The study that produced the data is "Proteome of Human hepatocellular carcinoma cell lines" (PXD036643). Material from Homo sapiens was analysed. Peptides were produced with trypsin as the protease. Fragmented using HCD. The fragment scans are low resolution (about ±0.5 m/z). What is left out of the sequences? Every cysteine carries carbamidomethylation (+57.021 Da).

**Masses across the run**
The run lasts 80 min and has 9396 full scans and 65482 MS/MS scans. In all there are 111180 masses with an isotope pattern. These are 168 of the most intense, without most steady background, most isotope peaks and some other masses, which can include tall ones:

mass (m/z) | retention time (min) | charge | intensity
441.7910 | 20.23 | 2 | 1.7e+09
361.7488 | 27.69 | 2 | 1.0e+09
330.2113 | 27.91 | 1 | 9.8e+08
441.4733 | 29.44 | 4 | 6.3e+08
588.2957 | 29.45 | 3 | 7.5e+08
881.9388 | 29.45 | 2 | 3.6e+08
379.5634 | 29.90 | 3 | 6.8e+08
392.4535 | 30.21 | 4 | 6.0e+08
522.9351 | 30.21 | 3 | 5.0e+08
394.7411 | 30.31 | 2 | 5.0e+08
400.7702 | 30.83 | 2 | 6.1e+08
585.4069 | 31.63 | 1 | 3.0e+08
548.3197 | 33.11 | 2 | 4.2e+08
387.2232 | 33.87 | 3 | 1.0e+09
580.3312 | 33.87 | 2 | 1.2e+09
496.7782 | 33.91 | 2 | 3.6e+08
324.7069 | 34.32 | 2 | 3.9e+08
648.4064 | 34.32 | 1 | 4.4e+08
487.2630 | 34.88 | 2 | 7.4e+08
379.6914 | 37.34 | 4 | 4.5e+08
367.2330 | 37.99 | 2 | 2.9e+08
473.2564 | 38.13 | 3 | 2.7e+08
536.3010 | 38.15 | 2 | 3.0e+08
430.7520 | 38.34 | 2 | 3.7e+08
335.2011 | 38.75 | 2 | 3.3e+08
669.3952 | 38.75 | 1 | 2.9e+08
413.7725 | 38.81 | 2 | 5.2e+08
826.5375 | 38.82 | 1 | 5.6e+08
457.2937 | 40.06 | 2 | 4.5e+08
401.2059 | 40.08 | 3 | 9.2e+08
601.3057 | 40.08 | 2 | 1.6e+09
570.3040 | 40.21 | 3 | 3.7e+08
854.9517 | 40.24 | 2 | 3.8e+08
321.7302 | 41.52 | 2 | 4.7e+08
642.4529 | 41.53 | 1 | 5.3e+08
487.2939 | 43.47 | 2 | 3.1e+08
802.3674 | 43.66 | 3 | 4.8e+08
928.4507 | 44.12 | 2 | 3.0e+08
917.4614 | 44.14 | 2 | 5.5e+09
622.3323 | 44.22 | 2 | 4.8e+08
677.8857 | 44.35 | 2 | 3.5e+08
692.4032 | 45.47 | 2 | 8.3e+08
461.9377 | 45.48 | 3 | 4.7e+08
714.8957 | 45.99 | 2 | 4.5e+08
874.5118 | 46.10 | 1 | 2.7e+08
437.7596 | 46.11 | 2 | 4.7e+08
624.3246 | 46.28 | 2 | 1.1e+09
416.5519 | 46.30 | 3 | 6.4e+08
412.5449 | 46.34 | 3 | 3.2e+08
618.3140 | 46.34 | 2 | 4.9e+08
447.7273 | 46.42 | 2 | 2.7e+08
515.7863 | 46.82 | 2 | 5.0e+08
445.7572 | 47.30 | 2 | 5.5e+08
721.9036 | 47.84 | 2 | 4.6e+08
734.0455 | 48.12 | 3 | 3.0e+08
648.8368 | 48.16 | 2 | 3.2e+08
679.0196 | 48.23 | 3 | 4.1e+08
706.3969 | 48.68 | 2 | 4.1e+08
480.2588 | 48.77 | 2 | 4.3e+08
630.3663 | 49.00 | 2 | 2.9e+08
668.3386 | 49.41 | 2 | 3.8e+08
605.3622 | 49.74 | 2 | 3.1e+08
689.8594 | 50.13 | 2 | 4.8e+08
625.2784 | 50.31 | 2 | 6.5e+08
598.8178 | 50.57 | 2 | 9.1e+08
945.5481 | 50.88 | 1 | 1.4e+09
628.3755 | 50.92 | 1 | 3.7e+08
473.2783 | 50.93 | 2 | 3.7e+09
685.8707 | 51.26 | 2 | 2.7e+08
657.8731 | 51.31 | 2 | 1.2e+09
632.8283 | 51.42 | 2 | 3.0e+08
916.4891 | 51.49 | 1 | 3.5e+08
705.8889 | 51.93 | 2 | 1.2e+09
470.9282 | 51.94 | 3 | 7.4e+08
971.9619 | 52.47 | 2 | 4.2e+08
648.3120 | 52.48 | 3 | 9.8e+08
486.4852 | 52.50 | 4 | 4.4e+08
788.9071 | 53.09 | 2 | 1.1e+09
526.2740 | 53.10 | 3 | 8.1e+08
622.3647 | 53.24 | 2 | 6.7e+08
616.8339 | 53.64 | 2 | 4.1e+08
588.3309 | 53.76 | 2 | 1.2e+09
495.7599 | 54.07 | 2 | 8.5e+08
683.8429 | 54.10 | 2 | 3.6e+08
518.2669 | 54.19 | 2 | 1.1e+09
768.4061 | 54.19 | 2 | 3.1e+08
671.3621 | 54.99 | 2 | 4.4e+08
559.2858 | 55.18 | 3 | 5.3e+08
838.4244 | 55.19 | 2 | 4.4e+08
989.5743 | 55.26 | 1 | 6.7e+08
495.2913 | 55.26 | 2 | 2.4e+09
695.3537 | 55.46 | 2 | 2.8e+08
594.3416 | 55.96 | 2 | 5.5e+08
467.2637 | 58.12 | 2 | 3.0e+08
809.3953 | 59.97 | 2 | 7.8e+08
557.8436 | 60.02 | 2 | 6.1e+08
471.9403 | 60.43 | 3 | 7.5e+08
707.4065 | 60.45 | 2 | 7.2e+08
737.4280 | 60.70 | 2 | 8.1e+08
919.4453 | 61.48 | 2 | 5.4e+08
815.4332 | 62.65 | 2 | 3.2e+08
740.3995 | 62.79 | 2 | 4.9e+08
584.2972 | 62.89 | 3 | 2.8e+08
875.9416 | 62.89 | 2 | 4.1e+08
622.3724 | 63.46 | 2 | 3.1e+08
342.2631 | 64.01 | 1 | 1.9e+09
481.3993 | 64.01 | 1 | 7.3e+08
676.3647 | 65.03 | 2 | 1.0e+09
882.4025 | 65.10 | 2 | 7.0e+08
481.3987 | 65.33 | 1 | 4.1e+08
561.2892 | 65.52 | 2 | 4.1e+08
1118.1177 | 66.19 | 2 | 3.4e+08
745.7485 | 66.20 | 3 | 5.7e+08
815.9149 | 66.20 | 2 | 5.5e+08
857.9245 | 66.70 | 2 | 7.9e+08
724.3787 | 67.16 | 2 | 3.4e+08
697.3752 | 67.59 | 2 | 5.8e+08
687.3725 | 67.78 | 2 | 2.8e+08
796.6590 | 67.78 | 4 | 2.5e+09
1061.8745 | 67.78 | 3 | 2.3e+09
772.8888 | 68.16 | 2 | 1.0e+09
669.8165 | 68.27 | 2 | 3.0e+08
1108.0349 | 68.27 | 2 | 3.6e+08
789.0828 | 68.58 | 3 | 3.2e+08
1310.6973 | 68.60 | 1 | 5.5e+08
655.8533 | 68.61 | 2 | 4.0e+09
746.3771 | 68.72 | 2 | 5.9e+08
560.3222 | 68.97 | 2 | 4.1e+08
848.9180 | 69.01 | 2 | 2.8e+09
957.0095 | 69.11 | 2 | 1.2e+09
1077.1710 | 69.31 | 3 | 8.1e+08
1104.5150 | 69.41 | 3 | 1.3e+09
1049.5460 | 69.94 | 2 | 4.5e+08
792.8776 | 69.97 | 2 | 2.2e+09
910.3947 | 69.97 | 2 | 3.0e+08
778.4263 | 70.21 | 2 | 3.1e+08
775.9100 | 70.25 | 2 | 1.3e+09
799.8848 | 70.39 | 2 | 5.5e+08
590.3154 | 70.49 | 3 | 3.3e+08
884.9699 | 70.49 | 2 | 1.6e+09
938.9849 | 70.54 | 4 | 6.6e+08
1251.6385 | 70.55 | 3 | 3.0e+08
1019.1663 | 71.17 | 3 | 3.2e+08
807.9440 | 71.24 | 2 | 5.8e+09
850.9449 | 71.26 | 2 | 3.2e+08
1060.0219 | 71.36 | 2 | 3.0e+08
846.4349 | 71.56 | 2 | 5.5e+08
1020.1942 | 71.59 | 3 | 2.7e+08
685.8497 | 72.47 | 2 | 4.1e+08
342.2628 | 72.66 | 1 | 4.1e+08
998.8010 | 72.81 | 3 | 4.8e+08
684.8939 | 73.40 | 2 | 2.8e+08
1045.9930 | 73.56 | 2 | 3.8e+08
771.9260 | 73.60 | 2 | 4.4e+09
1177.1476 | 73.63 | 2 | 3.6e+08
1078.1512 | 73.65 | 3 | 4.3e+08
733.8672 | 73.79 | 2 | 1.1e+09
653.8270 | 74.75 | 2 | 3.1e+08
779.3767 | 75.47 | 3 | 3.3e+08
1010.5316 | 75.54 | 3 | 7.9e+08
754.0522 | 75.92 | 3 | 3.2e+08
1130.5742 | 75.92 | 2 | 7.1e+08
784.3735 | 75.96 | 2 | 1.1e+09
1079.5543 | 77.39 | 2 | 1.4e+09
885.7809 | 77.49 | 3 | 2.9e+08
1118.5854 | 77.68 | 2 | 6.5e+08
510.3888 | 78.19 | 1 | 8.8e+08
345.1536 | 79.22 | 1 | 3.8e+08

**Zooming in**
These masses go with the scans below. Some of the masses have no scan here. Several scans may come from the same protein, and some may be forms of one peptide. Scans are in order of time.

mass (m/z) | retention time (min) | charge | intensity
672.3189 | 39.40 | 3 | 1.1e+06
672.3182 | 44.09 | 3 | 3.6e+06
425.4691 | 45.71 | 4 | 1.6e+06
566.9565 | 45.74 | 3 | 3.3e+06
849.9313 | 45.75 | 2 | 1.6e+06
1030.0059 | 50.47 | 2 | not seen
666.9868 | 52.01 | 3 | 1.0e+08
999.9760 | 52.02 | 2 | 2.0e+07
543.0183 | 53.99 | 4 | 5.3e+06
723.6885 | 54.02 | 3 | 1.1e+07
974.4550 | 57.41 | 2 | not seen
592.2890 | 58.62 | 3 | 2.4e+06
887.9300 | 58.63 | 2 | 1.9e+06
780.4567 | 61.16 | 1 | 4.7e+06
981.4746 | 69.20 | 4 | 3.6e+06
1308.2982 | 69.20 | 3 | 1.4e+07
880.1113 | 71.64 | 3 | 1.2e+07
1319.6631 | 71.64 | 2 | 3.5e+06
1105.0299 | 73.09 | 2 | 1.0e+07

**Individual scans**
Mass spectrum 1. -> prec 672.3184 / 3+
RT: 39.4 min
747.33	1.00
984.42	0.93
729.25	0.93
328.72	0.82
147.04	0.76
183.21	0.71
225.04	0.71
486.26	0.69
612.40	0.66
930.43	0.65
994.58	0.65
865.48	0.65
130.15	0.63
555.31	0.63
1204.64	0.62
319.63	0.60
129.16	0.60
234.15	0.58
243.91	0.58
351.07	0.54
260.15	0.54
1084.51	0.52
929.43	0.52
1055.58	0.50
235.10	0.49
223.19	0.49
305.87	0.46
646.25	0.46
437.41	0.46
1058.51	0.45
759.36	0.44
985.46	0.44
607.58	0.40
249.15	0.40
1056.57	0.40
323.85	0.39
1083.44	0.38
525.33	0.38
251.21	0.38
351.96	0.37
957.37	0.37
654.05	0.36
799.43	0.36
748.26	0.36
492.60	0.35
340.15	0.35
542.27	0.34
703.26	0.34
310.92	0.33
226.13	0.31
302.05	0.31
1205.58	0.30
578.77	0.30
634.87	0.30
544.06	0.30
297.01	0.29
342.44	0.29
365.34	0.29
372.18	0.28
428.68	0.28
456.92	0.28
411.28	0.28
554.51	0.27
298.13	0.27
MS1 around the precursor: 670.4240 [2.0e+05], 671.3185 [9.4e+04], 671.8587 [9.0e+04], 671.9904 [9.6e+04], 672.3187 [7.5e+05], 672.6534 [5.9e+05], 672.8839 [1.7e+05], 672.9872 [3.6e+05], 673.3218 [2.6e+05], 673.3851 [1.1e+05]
Fragment assignments: 747.33 is b6+ | 729.25 is b6-H2O+ | 147.04 is y1+ | 225.04 is b2+ | 486.26 is b4+ | 612.40 is y5+ | 260.15 is y2+ | 929.43 is y8+ | 646.25 is b5+ or b11++ | 1058.51 is y9+ | 525.33 is y4+ | 957.37 is b8+ | 748.26 is b6+ iso1 | 634.87 is y11++ | 544.06 is b9++ | 365.34 is b6-H2O++ | 372.18 is b3+
Matches:
  HSFNCTPIEGM[+15.9949]LSHQLK, confident
Protein: Proliferation-associated protein 2G4 (PA2G4, Q9UQ80)

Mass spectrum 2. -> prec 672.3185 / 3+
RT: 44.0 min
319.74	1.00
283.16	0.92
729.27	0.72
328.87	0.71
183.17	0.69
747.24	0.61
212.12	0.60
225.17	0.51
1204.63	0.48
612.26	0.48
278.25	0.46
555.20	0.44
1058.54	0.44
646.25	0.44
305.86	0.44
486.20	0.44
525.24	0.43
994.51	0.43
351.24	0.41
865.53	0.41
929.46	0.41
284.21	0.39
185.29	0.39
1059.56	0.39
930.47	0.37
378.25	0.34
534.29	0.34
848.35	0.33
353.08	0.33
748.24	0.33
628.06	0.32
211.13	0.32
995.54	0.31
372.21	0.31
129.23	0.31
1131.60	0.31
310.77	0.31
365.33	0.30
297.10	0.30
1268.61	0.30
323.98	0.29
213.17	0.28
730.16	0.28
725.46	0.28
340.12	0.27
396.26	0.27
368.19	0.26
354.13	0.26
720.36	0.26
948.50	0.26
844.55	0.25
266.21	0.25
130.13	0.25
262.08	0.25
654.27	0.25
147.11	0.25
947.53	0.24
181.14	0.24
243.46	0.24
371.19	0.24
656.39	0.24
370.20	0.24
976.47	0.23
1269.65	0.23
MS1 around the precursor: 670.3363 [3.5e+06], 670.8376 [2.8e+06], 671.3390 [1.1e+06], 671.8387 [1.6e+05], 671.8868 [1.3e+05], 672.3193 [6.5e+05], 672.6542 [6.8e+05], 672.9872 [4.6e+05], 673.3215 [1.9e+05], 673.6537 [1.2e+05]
The same precursor as scan 1, but 5 min later. Recurring here: that scan's b3+, b4+, b6+, y1+, y4+, y5+, y8+ and y9+.
Fragment assignments: 729.27 is b6-H2O+ | 747.24 is b6+ | 225.17 is b2+ | 612.26 is y5+ | 1058.54 is y9+ | 646.25 is b5+ | 486.20 is b4+ | 525.24 is y4+ | 929.46 is y8+ | 748.24 is b6+ iso1 | 372.21 is b3+ | 310.77 is y8+++ | 1268.61 is y11+ | 323.98 is b5++ | 730.16 is b6-H2O+ iso1 | 725.46 is y6+ | 147.11 is y1+ | 243.46 is b4++ | 371.19 is y3-NH3+ | 370.20 is y3-H2O+ | 1269.65 is y11+ iso1
Matches:
  HSFNCTPIEGM[+15.9949]LSHQLK, confident
Protein: Proliferation-associated protein 2G4 (PA2G4, Q9UQ80)

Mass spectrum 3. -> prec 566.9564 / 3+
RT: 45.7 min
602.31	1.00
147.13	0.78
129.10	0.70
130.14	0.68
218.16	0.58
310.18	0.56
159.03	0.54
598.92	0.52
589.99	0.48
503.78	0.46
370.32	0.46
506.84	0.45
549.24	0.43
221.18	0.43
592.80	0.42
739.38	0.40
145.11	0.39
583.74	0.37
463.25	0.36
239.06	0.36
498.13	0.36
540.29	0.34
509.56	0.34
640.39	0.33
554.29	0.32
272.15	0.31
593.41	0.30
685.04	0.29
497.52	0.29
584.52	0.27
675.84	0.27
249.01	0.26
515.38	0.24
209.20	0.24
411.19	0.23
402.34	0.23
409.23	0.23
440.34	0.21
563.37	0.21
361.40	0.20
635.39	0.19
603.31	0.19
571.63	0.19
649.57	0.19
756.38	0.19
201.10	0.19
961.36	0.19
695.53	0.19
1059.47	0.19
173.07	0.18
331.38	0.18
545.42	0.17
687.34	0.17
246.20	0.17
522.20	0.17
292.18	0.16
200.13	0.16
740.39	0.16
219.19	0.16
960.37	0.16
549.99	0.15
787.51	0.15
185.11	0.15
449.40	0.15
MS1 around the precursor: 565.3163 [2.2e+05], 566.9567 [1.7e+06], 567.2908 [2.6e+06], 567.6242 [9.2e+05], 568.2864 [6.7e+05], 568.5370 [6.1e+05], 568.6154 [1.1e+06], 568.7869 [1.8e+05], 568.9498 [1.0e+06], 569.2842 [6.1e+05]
Fragment assignments: 602.31 is y6+ | 147.13 is y1+ | 129.10 is y1-H2O+ | 218.16 is y2+ | 310.18 is b3+ | 159.03 is immonium W | 370.32 is y7++ | 506.84 is y9++ | 549.24 is b9++ | 592.80 is b10++ | 739.38 is y7+ | 145.11 is a2+ | 463.25 is y8++ | 540.29 is b5-H2O+ or b9-H2O++ | 509.56 is y13+++ | 685.04 is b12++ | 675.84 is b12-H2O++ | 515.38 is y5+ | 411.19 is b4+ | 402.34 is y4+ | 361.40 is y7-H2O++ | 603.31 is y6+ iso1 | 571.63 is y10++ | 649.57 is b11++ | 756.38 is b7-H2O+ | 201.10 is y2-NH3+ | 695.53 is y12++ | 173.07 is b2+ | 331.38 is y3+ | 687.34 is b6+ | 292.18 is b3-H2O+ | 200.13 is y2-H2O+ | 740.39 is y7+ iso1 | 960.37 is b8+
Matches:
  TAHTFESWHSLALAK, confident
Protein: Protein Aster-A (GRAMD1A, Q96CP6)

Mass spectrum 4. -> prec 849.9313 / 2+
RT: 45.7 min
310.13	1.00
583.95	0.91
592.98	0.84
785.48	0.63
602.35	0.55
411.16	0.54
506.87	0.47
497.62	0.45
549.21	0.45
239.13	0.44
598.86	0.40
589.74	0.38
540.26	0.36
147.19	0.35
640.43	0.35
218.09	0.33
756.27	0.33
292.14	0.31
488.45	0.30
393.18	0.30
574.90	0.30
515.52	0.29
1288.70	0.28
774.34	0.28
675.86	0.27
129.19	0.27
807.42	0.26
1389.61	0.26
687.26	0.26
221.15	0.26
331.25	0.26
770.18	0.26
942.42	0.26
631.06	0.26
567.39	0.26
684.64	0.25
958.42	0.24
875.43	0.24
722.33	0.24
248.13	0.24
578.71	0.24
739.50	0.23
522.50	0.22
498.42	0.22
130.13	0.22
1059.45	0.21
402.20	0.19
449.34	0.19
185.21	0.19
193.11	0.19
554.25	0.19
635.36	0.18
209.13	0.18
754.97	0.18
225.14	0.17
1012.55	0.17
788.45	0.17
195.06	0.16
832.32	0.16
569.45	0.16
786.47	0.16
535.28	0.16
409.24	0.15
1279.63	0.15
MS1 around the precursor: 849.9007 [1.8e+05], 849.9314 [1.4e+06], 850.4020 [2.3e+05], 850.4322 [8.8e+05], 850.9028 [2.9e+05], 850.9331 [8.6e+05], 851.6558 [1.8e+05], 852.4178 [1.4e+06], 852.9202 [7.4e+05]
The same neutral mass as scan 3, at another charge and at about the same time. Recurring here: scan 3's b10++, y1+, y2+, y3+, y4+, y6+, y7+ and y9++.
Fragment assignments: 310.13 is b3+ | 592.98 is b10++ | 602.35 is y6+ | 411.16 is b4+ | 506.87 is y9++ | 549.21 is b9++ | 540.26 is b5-H2O+ | 147.19 is y1+ | 218.09 is y2+ | 756.27 is b7-H2O+ | 292.14 is b3-H2O+ | 393.18 is b4-H2O+ | 1288.70 is y11+ | 774.34 is b7+ | 129.19 is y1-H2O+ | 1389.61 is y12+ | 687.26 is b6+ | 331.25 is y3+ | 942.42 is b8-H2O+ | 739.50 is y7+ | 402.20 is y4+ | 1012.55 is y9+ | 1279.63 is b11-H2O+
Matches:
  TAHTFESWHSLALAK, confident
Protein: Protein Aster-A (GRAMD1A, Q96CP6)

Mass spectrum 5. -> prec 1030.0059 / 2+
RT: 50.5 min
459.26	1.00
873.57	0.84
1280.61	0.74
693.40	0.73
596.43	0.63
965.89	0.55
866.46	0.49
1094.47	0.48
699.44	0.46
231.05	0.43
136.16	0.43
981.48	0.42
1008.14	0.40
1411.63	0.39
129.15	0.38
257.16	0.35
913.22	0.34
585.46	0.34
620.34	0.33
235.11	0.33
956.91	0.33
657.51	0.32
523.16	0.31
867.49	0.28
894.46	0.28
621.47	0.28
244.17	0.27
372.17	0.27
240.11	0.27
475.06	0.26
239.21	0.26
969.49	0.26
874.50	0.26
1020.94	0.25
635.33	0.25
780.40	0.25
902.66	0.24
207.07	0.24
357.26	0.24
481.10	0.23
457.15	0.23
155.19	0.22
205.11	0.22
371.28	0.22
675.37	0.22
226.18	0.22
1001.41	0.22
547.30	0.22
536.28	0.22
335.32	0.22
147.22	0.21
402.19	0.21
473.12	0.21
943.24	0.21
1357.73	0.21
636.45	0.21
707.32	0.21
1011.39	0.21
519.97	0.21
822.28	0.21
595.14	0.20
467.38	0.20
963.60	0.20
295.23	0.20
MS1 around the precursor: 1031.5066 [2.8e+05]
Fragment assignments: 459.26 is y5+ | 1280.61 is y12+ | 693.40 is y7+ | 596.43 is y6+ | 965.89 is y17++ | 1094.47 is y11+ | 136.16 is immonium Y | 981.48 is y10+ | 1411.63 is y13+ | 129.15 is y1-H2O+ | 257.16 is b2+ | 620.34 is a5+ | 956.91 is b17++ or y17-H2O++ | 894.46 is y9+ | 372.17 is b3+ | 240.11 is b2-NH3+ | 239.21 is b2-H2O+ | 1020.94 is prec-H2O++ | 780.40 is y8+ | 675.37 is y7-H2O+ | 147.22 is y1+ | 402.19 is y4+ | 467.38 is b4-H2O+
Matches:
  KQDLYMWLSNSPHGPSAK, confident
Protein: Ribosome biogenesis protein BRX1 homolog (BRIX1, Q8TDN6)

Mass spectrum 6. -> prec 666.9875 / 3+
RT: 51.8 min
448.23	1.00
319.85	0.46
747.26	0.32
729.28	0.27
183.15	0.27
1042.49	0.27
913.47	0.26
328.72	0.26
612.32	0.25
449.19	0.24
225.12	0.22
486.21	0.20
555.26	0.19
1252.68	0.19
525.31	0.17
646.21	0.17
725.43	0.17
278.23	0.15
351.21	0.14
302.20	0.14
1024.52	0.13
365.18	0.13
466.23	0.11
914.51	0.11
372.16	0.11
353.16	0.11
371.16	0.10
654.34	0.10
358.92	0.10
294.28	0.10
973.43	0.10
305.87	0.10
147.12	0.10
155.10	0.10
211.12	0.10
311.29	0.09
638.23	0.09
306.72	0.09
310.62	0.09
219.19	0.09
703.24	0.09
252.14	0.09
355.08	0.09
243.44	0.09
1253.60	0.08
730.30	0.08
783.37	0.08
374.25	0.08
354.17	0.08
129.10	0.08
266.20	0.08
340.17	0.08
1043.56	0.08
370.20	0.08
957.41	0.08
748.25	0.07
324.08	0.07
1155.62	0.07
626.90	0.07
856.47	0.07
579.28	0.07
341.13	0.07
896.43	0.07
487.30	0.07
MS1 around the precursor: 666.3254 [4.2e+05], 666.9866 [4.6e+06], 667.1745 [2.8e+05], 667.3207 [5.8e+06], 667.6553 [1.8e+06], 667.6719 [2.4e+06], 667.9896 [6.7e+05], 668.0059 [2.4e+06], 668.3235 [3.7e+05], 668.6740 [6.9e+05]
Against scan 1, this peptide measures about 15.99 Da lighter. The peaks in common include scan 1's b2+, b3+, b4+, b6+, b8+, y1+, y4+ and y5+. Shifted by that mass, divided by the ion's charge: that scan's y8+ to 913.47, y9+ to 1042.49, y11++ to 626.90.
Fragment assignments: 448.23 is y8-H2O++ | 747.26 is b6+ | 1042.49 is y9+ | 913.47 is y8+ | 612.32 is y5+ | 225.12 is b2+ | 486.21 is b4+ | 1252.68 is y11+ | 525.31 is y4+ | 646.21 is b5+ | 725.43 is y6+ | 1024.52 is y9-H2O+ | 914.51 is y8+ iso1 | 372.16 is b3+ | 147.12 is y1+ | 638.23 is b11++ | 1253.60 is y11+ iso1 | 374.25 is b6++ | 129.10 is y1-H2O+ | 1043.56 is y9+ iso1 | 370.20 is y3-H2O+ | 957.41 is b8+ | 748.25 is b6+ iso1 | 324.08 is b5++ | 1155.62 is y10+ | 626.90 is y11++ | 856.47 is y7+ | 896.43 is y8-NH3+ | 487.30 is b4+ iso1
Matches:
  HSFNCTPIEGMLSHQLK, confident
Protein: Proliferation-associated protein 2G4 (PA2G4, Q9UQ80)

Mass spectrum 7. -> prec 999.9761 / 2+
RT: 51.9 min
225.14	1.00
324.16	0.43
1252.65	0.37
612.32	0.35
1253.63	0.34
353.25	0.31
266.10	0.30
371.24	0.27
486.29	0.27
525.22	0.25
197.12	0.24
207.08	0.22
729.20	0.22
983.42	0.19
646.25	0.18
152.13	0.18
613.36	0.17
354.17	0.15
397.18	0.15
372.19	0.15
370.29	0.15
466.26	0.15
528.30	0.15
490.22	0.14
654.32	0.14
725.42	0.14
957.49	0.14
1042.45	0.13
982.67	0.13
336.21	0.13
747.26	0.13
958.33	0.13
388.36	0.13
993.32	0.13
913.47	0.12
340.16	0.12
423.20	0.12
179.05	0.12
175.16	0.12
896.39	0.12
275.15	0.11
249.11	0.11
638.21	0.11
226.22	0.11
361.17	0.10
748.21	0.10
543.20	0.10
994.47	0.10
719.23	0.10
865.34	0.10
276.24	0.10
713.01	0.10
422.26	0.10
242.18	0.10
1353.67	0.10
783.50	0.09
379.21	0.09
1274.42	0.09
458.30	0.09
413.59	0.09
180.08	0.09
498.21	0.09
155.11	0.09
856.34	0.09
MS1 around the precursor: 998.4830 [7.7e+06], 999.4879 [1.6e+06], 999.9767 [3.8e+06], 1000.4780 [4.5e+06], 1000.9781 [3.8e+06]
The same neutral mass as scan 6, at another charge and at about the same time. The peaks in common include scan 6's b8+, y4+, y5+, y6+, y7+, y8+, y9+ and y11+.
Fragment assignments: 225.14 is b2+ | 1252.65 is y11+ | 612.32 is y5+ | 1253.63 is y11+ iso1 | 371.24 is y3-NH3+ | 486.29 is b4+ | 525.22 is y4+ | 197.12 is a2+ | 207.08 is b2-H2O+ | 729.20 is b6-H2O+ | 646.25 is b5+ | 613.36 is y5+ iso1 | 372.19 is b3+ | 370.29 is y3-H2O+ | 725.42 is y6+ | 957.49 is b8+ | 1042.45 is y9+ | 747.26 is b6+ | 388.36 is y3+ | 913.47 is y8+ | 719.23 is a6+ | 242.18 is y2-H2O+ | 1353.67 is y12+ | 1274.42 is b11+ | 458.30 is a4+ | 856.34 is y7+
Matches:
  HSFNCTPIEGMLSHQLK, confident
Protein: Proliferation-associated protein 2G4 (PA2G4, Q9UQ80)

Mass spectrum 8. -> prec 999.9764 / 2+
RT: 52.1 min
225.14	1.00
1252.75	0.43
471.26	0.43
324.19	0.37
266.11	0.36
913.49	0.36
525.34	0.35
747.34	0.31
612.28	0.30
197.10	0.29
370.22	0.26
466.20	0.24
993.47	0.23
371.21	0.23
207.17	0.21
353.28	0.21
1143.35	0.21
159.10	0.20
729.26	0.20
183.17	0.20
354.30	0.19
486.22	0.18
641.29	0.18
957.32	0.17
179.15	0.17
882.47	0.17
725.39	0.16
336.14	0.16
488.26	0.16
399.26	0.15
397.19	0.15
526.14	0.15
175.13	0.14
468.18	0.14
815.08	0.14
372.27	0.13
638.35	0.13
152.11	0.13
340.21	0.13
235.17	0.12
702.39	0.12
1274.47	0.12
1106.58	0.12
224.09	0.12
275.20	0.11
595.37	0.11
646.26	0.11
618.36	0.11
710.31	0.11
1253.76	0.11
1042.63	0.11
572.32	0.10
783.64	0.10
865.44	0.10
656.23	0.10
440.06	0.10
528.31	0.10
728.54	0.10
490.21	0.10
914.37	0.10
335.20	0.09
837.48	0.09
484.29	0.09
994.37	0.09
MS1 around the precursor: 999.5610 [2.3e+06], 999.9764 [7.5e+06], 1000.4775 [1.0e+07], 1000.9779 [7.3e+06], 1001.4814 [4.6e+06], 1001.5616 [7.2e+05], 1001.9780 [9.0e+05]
The same precursor as scan 7 and at about the same time. Recurring here: scan 7's b8+, b11+, y4+, y5+, y6+, y8+, y9+ and y11+.
Fragment assignments: 225.14 is b2+ | 1252.75 is y11+ | 913.49 is y8+ | 525.34 is y4+ | 747.34 is b6+ | 612.28 is y5+ | 197.10 is a2+ | 370.22 is y3-H2O+ | 207.17 is b2-H2O+ | 1143.35 is b10+ | 729.26 is b6-H2O+ | 486.22 is b4+ | 957.32 is b8+ | 725.39 is y6+ | 526.14 is y4+ iso1 | 468.18 is b4-H2O+ | 1274.47 is b11+ | 595.37 is y5-NH3+ | 646.26 is b5+ | 1253.76 is y11+ iso1 | 1042.63 is y9+ | 914.37 is y8+ iso1
Matches:
  HSFNCTPIEGMLSHQLK, confident
Protein: Proliferation-associated protein 2G4 (PA2G4, Q9UQ80)

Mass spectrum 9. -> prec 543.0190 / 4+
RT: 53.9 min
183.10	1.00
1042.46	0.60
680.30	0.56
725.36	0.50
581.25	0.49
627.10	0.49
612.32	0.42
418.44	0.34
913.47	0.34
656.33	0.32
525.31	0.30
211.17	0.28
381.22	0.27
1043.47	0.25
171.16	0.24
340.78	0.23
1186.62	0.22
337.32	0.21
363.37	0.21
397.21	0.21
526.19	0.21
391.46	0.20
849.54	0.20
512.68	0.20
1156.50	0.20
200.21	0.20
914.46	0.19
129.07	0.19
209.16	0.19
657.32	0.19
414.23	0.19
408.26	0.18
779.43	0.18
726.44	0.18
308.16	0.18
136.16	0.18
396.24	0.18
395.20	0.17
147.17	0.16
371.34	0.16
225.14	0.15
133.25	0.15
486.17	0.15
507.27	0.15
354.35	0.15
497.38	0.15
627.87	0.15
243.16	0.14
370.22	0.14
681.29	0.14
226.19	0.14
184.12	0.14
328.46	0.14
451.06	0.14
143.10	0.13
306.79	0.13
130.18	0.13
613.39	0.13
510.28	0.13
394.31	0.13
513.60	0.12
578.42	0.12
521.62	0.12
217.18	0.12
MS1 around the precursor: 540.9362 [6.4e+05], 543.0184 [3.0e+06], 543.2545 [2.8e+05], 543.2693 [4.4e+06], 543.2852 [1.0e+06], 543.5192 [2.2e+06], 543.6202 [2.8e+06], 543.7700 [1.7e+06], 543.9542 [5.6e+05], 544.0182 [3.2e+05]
Relative to scan 6, this peptide measures about 170.11 Da heavier. Recurring here: scan 6's y1+, y4+, y5+, y6+, y8+, y9+ and y11++. Moved by the same mass: scan 6's b2+ to 395.20 (b4+ here), b4+ to 656.33 (b6+ here).
Fragment assignments: 1042.46 is y9+ | 725.36 is y6+ | 627.10 is y11++ | 612.32 is y5+ | 418.44 is y11+++ | 913.47 is y8+ | 656.33 is b6+ | 525.31 is y4+ | 1043.47 is y9+ iso1 | 171.16 is b2+ | 363.37 is y6++ | 914.46 is y8+ iso1 | 129.07 is y1-H2O+ | 779.43 is b14++ | 726.44 is y6+ iso1 | 308.16 is b3+ | 395.20 is b4+ | 147.17 is y1+ | 507.27 is y4-H2O+ | 243.16 is y2-NH3+ | 370.22 is y3-H2O+ | 143.10 is a2+ | 306.79 is y5++ | 613.39 is y5+ iso1 | 578.42 is y10++ | 521.62 is y9++
Matches:
  VAHSFNCTPIEGMLSHQLK, confident
Protein: Proliferation-associated protein 2G4 (PA2G4, Q9UQ80)

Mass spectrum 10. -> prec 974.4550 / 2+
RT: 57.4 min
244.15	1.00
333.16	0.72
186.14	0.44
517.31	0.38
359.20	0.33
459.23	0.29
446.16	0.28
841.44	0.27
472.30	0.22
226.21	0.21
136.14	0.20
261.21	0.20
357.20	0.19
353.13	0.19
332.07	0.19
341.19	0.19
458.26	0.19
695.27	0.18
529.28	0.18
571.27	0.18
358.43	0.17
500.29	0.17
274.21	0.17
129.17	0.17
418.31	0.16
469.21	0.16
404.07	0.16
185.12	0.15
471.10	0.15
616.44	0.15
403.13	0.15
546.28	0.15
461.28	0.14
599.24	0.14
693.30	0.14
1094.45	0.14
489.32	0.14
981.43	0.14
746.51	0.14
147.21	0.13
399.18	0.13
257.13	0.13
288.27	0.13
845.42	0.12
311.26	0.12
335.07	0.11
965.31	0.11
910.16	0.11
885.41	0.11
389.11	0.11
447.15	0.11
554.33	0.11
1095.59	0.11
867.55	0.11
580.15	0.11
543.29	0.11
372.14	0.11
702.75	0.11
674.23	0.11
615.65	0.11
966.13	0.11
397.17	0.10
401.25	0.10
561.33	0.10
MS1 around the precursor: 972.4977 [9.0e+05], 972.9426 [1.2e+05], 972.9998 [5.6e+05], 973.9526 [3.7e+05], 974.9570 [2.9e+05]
Fragment assignments: 244.15 is b2+ | 459.23 is y5+ | 226.21 is b2-H2O+ | 136.14 is immonium Y | 357.20 is b3+ | 129.17 is y1-H2O+ | 693.30 is y7+ | 1094.45 is y11+ | 981.43 is y10+ | 147.21 is y1+ | 288.27 is y3-NH3+ | 965.31 is prec-H2O++ | 910.16 is y16++ | 1095.59 is y11+ iso1
Matches:
  QDLYM[+15.9949]WLSNSPHGPSAK at M+1, likely
Protein: Ribosome biogenesis protein BRX1 homolog (BRIX1, Q8TDN6), if the peptide is right

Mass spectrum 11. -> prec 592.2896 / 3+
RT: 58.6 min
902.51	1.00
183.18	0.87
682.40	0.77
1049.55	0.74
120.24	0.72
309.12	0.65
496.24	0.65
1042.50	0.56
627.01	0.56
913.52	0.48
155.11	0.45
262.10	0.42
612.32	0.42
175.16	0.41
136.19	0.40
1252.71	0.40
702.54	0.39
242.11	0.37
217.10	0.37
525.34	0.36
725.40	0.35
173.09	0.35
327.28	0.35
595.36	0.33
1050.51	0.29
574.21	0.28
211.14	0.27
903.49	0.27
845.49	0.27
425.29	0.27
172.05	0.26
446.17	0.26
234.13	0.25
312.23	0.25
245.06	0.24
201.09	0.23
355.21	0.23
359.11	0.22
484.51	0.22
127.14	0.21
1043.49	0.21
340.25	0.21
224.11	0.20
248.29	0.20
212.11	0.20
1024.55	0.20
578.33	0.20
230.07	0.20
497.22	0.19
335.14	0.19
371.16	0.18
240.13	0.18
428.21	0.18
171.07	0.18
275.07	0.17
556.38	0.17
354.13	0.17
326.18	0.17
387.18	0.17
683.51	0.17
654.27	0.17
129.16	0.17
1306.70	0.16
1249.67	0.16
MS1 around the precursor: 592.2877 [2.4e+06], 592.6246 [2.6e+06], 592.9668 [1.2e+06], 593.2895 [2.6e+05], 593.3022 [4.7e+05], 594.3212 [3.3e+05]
Relative to scan 7, this peptide measures about 224.09 Da lighter. The peaks in common include scan 7's y4+, y5+, y6+, y8+, y9+ and y11+. Moved by the same mass: that scan's b4+ to 262.10 (b2+ here).
Fragment assignments: 1042.50 is y9+ | 627.01 is y11++ | 913.52 is y8+ | 262.10 is b2+ | 612.32 is y5+ | 1252.71 is y11+ | 242.11 is y2-H2O+ | 525.34 is y4+ | 725.40 is y6+ | 595.36 is y5-NH3+ | 234.13 is a2+ | 245.06 is b2-NH3+ | 1043.49 is y9+ iso1 | 1024.55 is y9-H2O+ | 578.33 is y10++ | 371.16 is y3-NH3+ | 129.16 is y1-H2O+
Matches:
  FNCTPIEGMLSHQLK, confident
Protein: Proliferation-associated protein 2G4 (PA2G4, Q9UQ80)

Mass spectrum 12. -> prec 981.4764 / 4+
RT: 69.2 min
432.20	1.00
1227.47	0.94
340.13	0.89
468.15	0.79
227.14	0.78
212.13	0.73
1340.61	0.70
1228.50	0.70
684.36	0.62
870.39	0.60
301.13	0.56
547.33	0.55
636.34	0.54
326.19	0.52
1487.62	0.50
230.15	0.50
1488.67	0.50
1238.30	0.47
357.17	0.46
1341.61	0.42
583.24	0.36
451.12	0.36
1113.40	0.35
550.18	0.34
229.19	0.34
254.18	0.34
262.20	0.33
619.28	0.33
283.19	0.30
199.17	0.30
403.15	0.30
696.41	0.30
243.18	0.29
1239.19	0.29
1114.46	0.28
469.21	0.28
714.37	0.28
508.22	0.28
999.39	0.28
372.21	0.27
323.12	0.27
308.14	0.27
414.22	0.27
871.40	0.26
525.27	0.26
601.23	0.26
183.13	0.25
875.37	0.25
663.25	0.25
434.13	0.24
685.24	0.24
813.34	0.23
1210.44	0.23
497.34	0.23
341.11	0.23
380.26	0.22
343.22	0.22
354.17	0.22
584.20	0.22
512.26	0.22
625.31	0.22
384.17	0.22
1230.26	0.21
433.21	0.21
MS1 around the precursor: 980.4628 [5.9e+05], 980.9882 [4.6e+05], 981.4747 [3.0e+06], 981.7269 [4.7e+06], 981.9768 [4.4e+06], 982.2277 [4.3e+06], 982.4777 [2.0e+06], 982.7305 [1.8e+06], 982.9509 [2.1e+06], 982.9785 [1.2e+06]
Fragment assignments: 432.20 is y4+ | 1227.47 is y10+ | 1340.61 is y11+ | 1228.50 is y10+ iso1 | 684.36 is y6+ | 870.39 is y7+ | 547.33 is y5+ | 1487.62 is y12+ | 1488.67 is y12+ iso1 | 1238.30 is y20++ | 1341.61 is y11+ iso1 | 1113.40 is y9+ | 262.20 is y2+ | 696.41 is b8-H2O+ | 1114.46 is y9+ iso1 | 714.37 is b8+ | 999.39 is y8+ | 414.22 is b5+ | 871.40 is y7+ iso1 | 183.13 is b2-H2O+ | 685.24 is y6+ iso1 | 813.34 is b9+ | 1210.44 is y10-NH3+ | 343.22 is b4+ or y3-H2O+ | 625.31 is b7-H2O+ | 433.21 is y4+ iso1
Matches:
  LSAAATQAVPAPNQQPEVFCNQIFINNEWHDAVSR, probable
Protein: Aldehyde dehydrogenase, mitochondrial (ALDH2, P05091)

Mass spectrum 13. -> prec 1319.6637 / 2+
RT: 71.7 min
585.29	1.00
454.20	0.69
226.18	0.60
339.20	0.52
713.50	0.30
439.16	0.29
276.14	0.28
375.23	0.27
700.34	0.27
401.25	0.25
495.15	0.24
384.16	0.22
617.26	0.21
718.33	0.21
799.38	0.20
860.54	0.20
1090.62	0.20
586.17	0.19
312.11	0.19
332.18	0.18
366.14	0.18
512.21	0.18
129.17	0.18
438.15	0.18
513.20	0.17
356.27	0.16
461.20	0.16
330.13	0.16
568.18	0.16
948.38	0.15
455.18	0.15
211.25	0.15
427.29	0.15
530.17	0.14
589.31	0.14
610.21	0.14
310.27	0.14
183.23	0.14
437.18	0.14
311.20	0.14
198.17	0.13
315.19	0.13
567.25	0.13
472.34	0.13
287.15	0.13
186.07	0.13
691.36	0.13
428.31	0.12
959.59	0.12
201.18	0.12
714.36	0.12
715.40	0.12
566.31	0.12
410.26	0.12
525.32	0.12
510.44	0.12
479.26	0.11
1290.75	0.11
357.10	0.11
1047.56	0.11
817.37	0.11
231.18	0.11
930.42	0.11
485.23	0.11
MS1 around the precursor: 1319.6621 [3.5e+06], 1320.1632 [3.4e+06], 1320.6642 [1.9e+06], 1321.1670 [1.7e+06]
Fragment assignments: 585.29 is y5+ | 713.50 is y6+ | 276.14 is y2+ | 375.23 is y3+ | 401.25 is b5+ | 384.16 is b5-NH3+ | 860.54 is y7+ | 1090.62 is y9+ | 586.17 is y5+ iso1 | 312.11 is b4-H2O+ | 512.21 is b6-H2O+ | 129.17 is y1-H2O+ | 330.13 is b4+ | 530.17 is b6+ | 198.17 is b3-H2O+ | 959.59 is y8+ | 1290.75 is y11+
Matches:
  GGTNAEMAPQIDYTVMVFKPIVEK, probable
Protein: RNA 3'-terminal phosphate cyclase (RTCA, O00442)

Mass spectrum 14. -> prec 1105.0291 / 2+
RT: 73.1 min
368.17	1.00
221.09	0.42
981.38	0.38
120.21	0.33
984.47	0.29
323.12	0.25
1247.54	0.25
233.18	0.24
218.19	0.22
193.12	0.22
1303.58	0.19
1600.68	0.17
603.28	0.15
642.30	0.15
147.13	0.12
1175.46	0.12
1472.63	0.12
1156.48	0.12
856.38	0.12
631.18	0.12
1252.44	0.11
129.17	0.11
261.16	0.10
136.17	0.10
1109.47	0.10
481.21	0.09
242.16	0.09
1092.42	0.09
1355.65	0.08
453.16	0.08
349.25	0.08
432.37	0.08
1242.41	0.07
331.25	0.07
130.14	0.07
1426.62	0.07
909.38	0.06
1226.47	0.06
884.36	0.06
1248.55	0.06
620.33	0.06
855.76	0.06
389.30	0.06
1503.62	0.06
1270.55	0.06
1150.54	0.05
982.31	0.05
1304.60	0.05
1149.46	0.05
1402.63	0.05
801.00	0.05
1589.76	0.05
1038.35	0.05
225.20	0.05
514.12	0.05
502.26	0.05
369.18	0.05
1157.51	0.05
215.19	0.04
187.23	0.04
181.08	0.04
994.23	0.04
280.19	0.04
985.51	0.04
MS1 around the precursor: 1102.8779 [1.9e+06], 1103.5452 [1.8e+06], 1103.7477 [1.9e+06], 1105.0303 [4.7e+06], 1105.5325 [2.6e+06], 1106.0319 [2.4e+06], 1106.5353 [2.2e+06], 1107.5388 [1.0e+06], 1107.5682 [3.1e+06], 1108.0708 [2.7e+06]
Fragment assignments: 368.17 is b3+ | 221.09 is b2+ | 120.21 is immonium F | 984.47 is y9+ | 218.19 is y2+ | 193.12 is a2+ | 1303.58 is y12+ | 1600.68 is y15+ | 603.28 is y6-NH3+ | 147.13 is y1+ | 1156.48 is y11+ | 129.17 is y1-H2O+ | 136.17 is immonium Y | 481.21 is b4+ | 1092.42 is b10-H2O+ | 453.16 is a4+ | 432.37 is y4+ | 331.25 is y3+ | 620.33 is y6+ | 1503.62 is y14+ | 1304.60 is y12+ iso1 | 1402.63 is y13+ | 801.00 is y15++ | 1589.76 is b14+ | 369.18 is b3+ iso1 | 1157.51 is y11+ iso1 | 985.51 is y9+ iso1
Matches:
  GYFIQPTVFGDVQDGMTIAK and a sodium ion in place of a proton (+21.982 Da), position not fixed by the fragments, probable
Protein: Aldehyde dehydrogenase, mitochondrial (ALDH2, P05091)

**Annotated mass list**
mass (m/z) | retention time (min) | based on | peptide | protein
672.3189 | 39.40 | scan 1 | HSFNCTPIEGM[+15.9949]LSHQLK | PA2G4
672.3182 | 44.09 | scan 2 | HSFNCTPIEGM[+15.9949]LSHQLK | PA2G4
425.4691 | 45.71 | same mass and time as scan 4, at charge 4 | TAHTFESWHSLALAK | GRAMD1A
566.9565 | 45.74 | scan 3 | TAHTFESWHSLALAK | GRAMD1A
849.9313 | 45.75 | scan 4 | TAHTFESWHSLALAK | GRAMD1A
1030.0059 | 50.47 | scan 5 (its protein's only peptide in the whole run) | KQDLYMWLSNSPHGPSAK | BRIX1 (rests on one peptide)
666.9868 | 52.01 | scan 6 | HSFNCTPIEGMLSHQLK | PA2G4
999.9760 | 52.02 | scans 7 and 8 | HSFNCTPIEGMLSHQLK | PA2G4
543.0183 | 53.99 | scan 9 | VAHSFNCTPIEGMLSHQLK | PA2G4
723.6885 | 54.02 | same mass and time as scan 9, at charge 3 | VAHSFNCTPIEGMLSHQLK | PA2G4
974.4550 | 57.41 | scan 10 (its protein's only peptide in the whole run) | QDLYM[+15.9949]WLSNSPHGPSAK at M+1 (uncertain) | BRIX1, if the peptide is right (rests on one peptide)
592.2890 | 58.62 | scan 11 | FNCTPIEGMLSHQLK | PA2G4
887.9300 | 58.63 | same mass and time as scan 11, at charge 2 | FNCTPIEGMLSHQLK | PA2G4
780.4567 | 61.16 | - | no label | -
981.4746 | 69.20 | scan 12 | LSAAATQAVPAPNQQPEVFCNQIFINNEWHDAVSR | ALDH2
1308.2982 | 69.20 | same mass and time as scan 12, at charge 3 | LSAAATQAVPAPNQQPEVFCNQIFINNEWHDAVSR | ALDH2
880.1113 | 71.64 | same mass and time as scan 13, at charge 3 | GGTNAEMAPQIDYTVMVFKPIVEK | RTCA
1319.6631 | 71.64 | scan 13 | GGTNAEMAPQIDYTVMVFKPIVEK | RTCA
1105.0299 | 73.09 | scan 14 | GYFIQPTVFGDVQDGMTIAK with a sodium ion in place of a proton (+21.982 Da) (unlocalised) | ALDH2

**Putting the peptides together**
- Scans 1, 2, 6, 7, 8, 9 and 11: 3 peptides of Proliferation-associated protein 2G4 (PA2G4, Q9UQ80). These scans cover residues 173-191 of its 394 residues.
- Scans 12 and 14: 2 peptides of Aldehyde dehydrogenase, mitochondrial (ALDH2, P05091). These scans cover residues 17-51 and 395-414 of its 517 residues.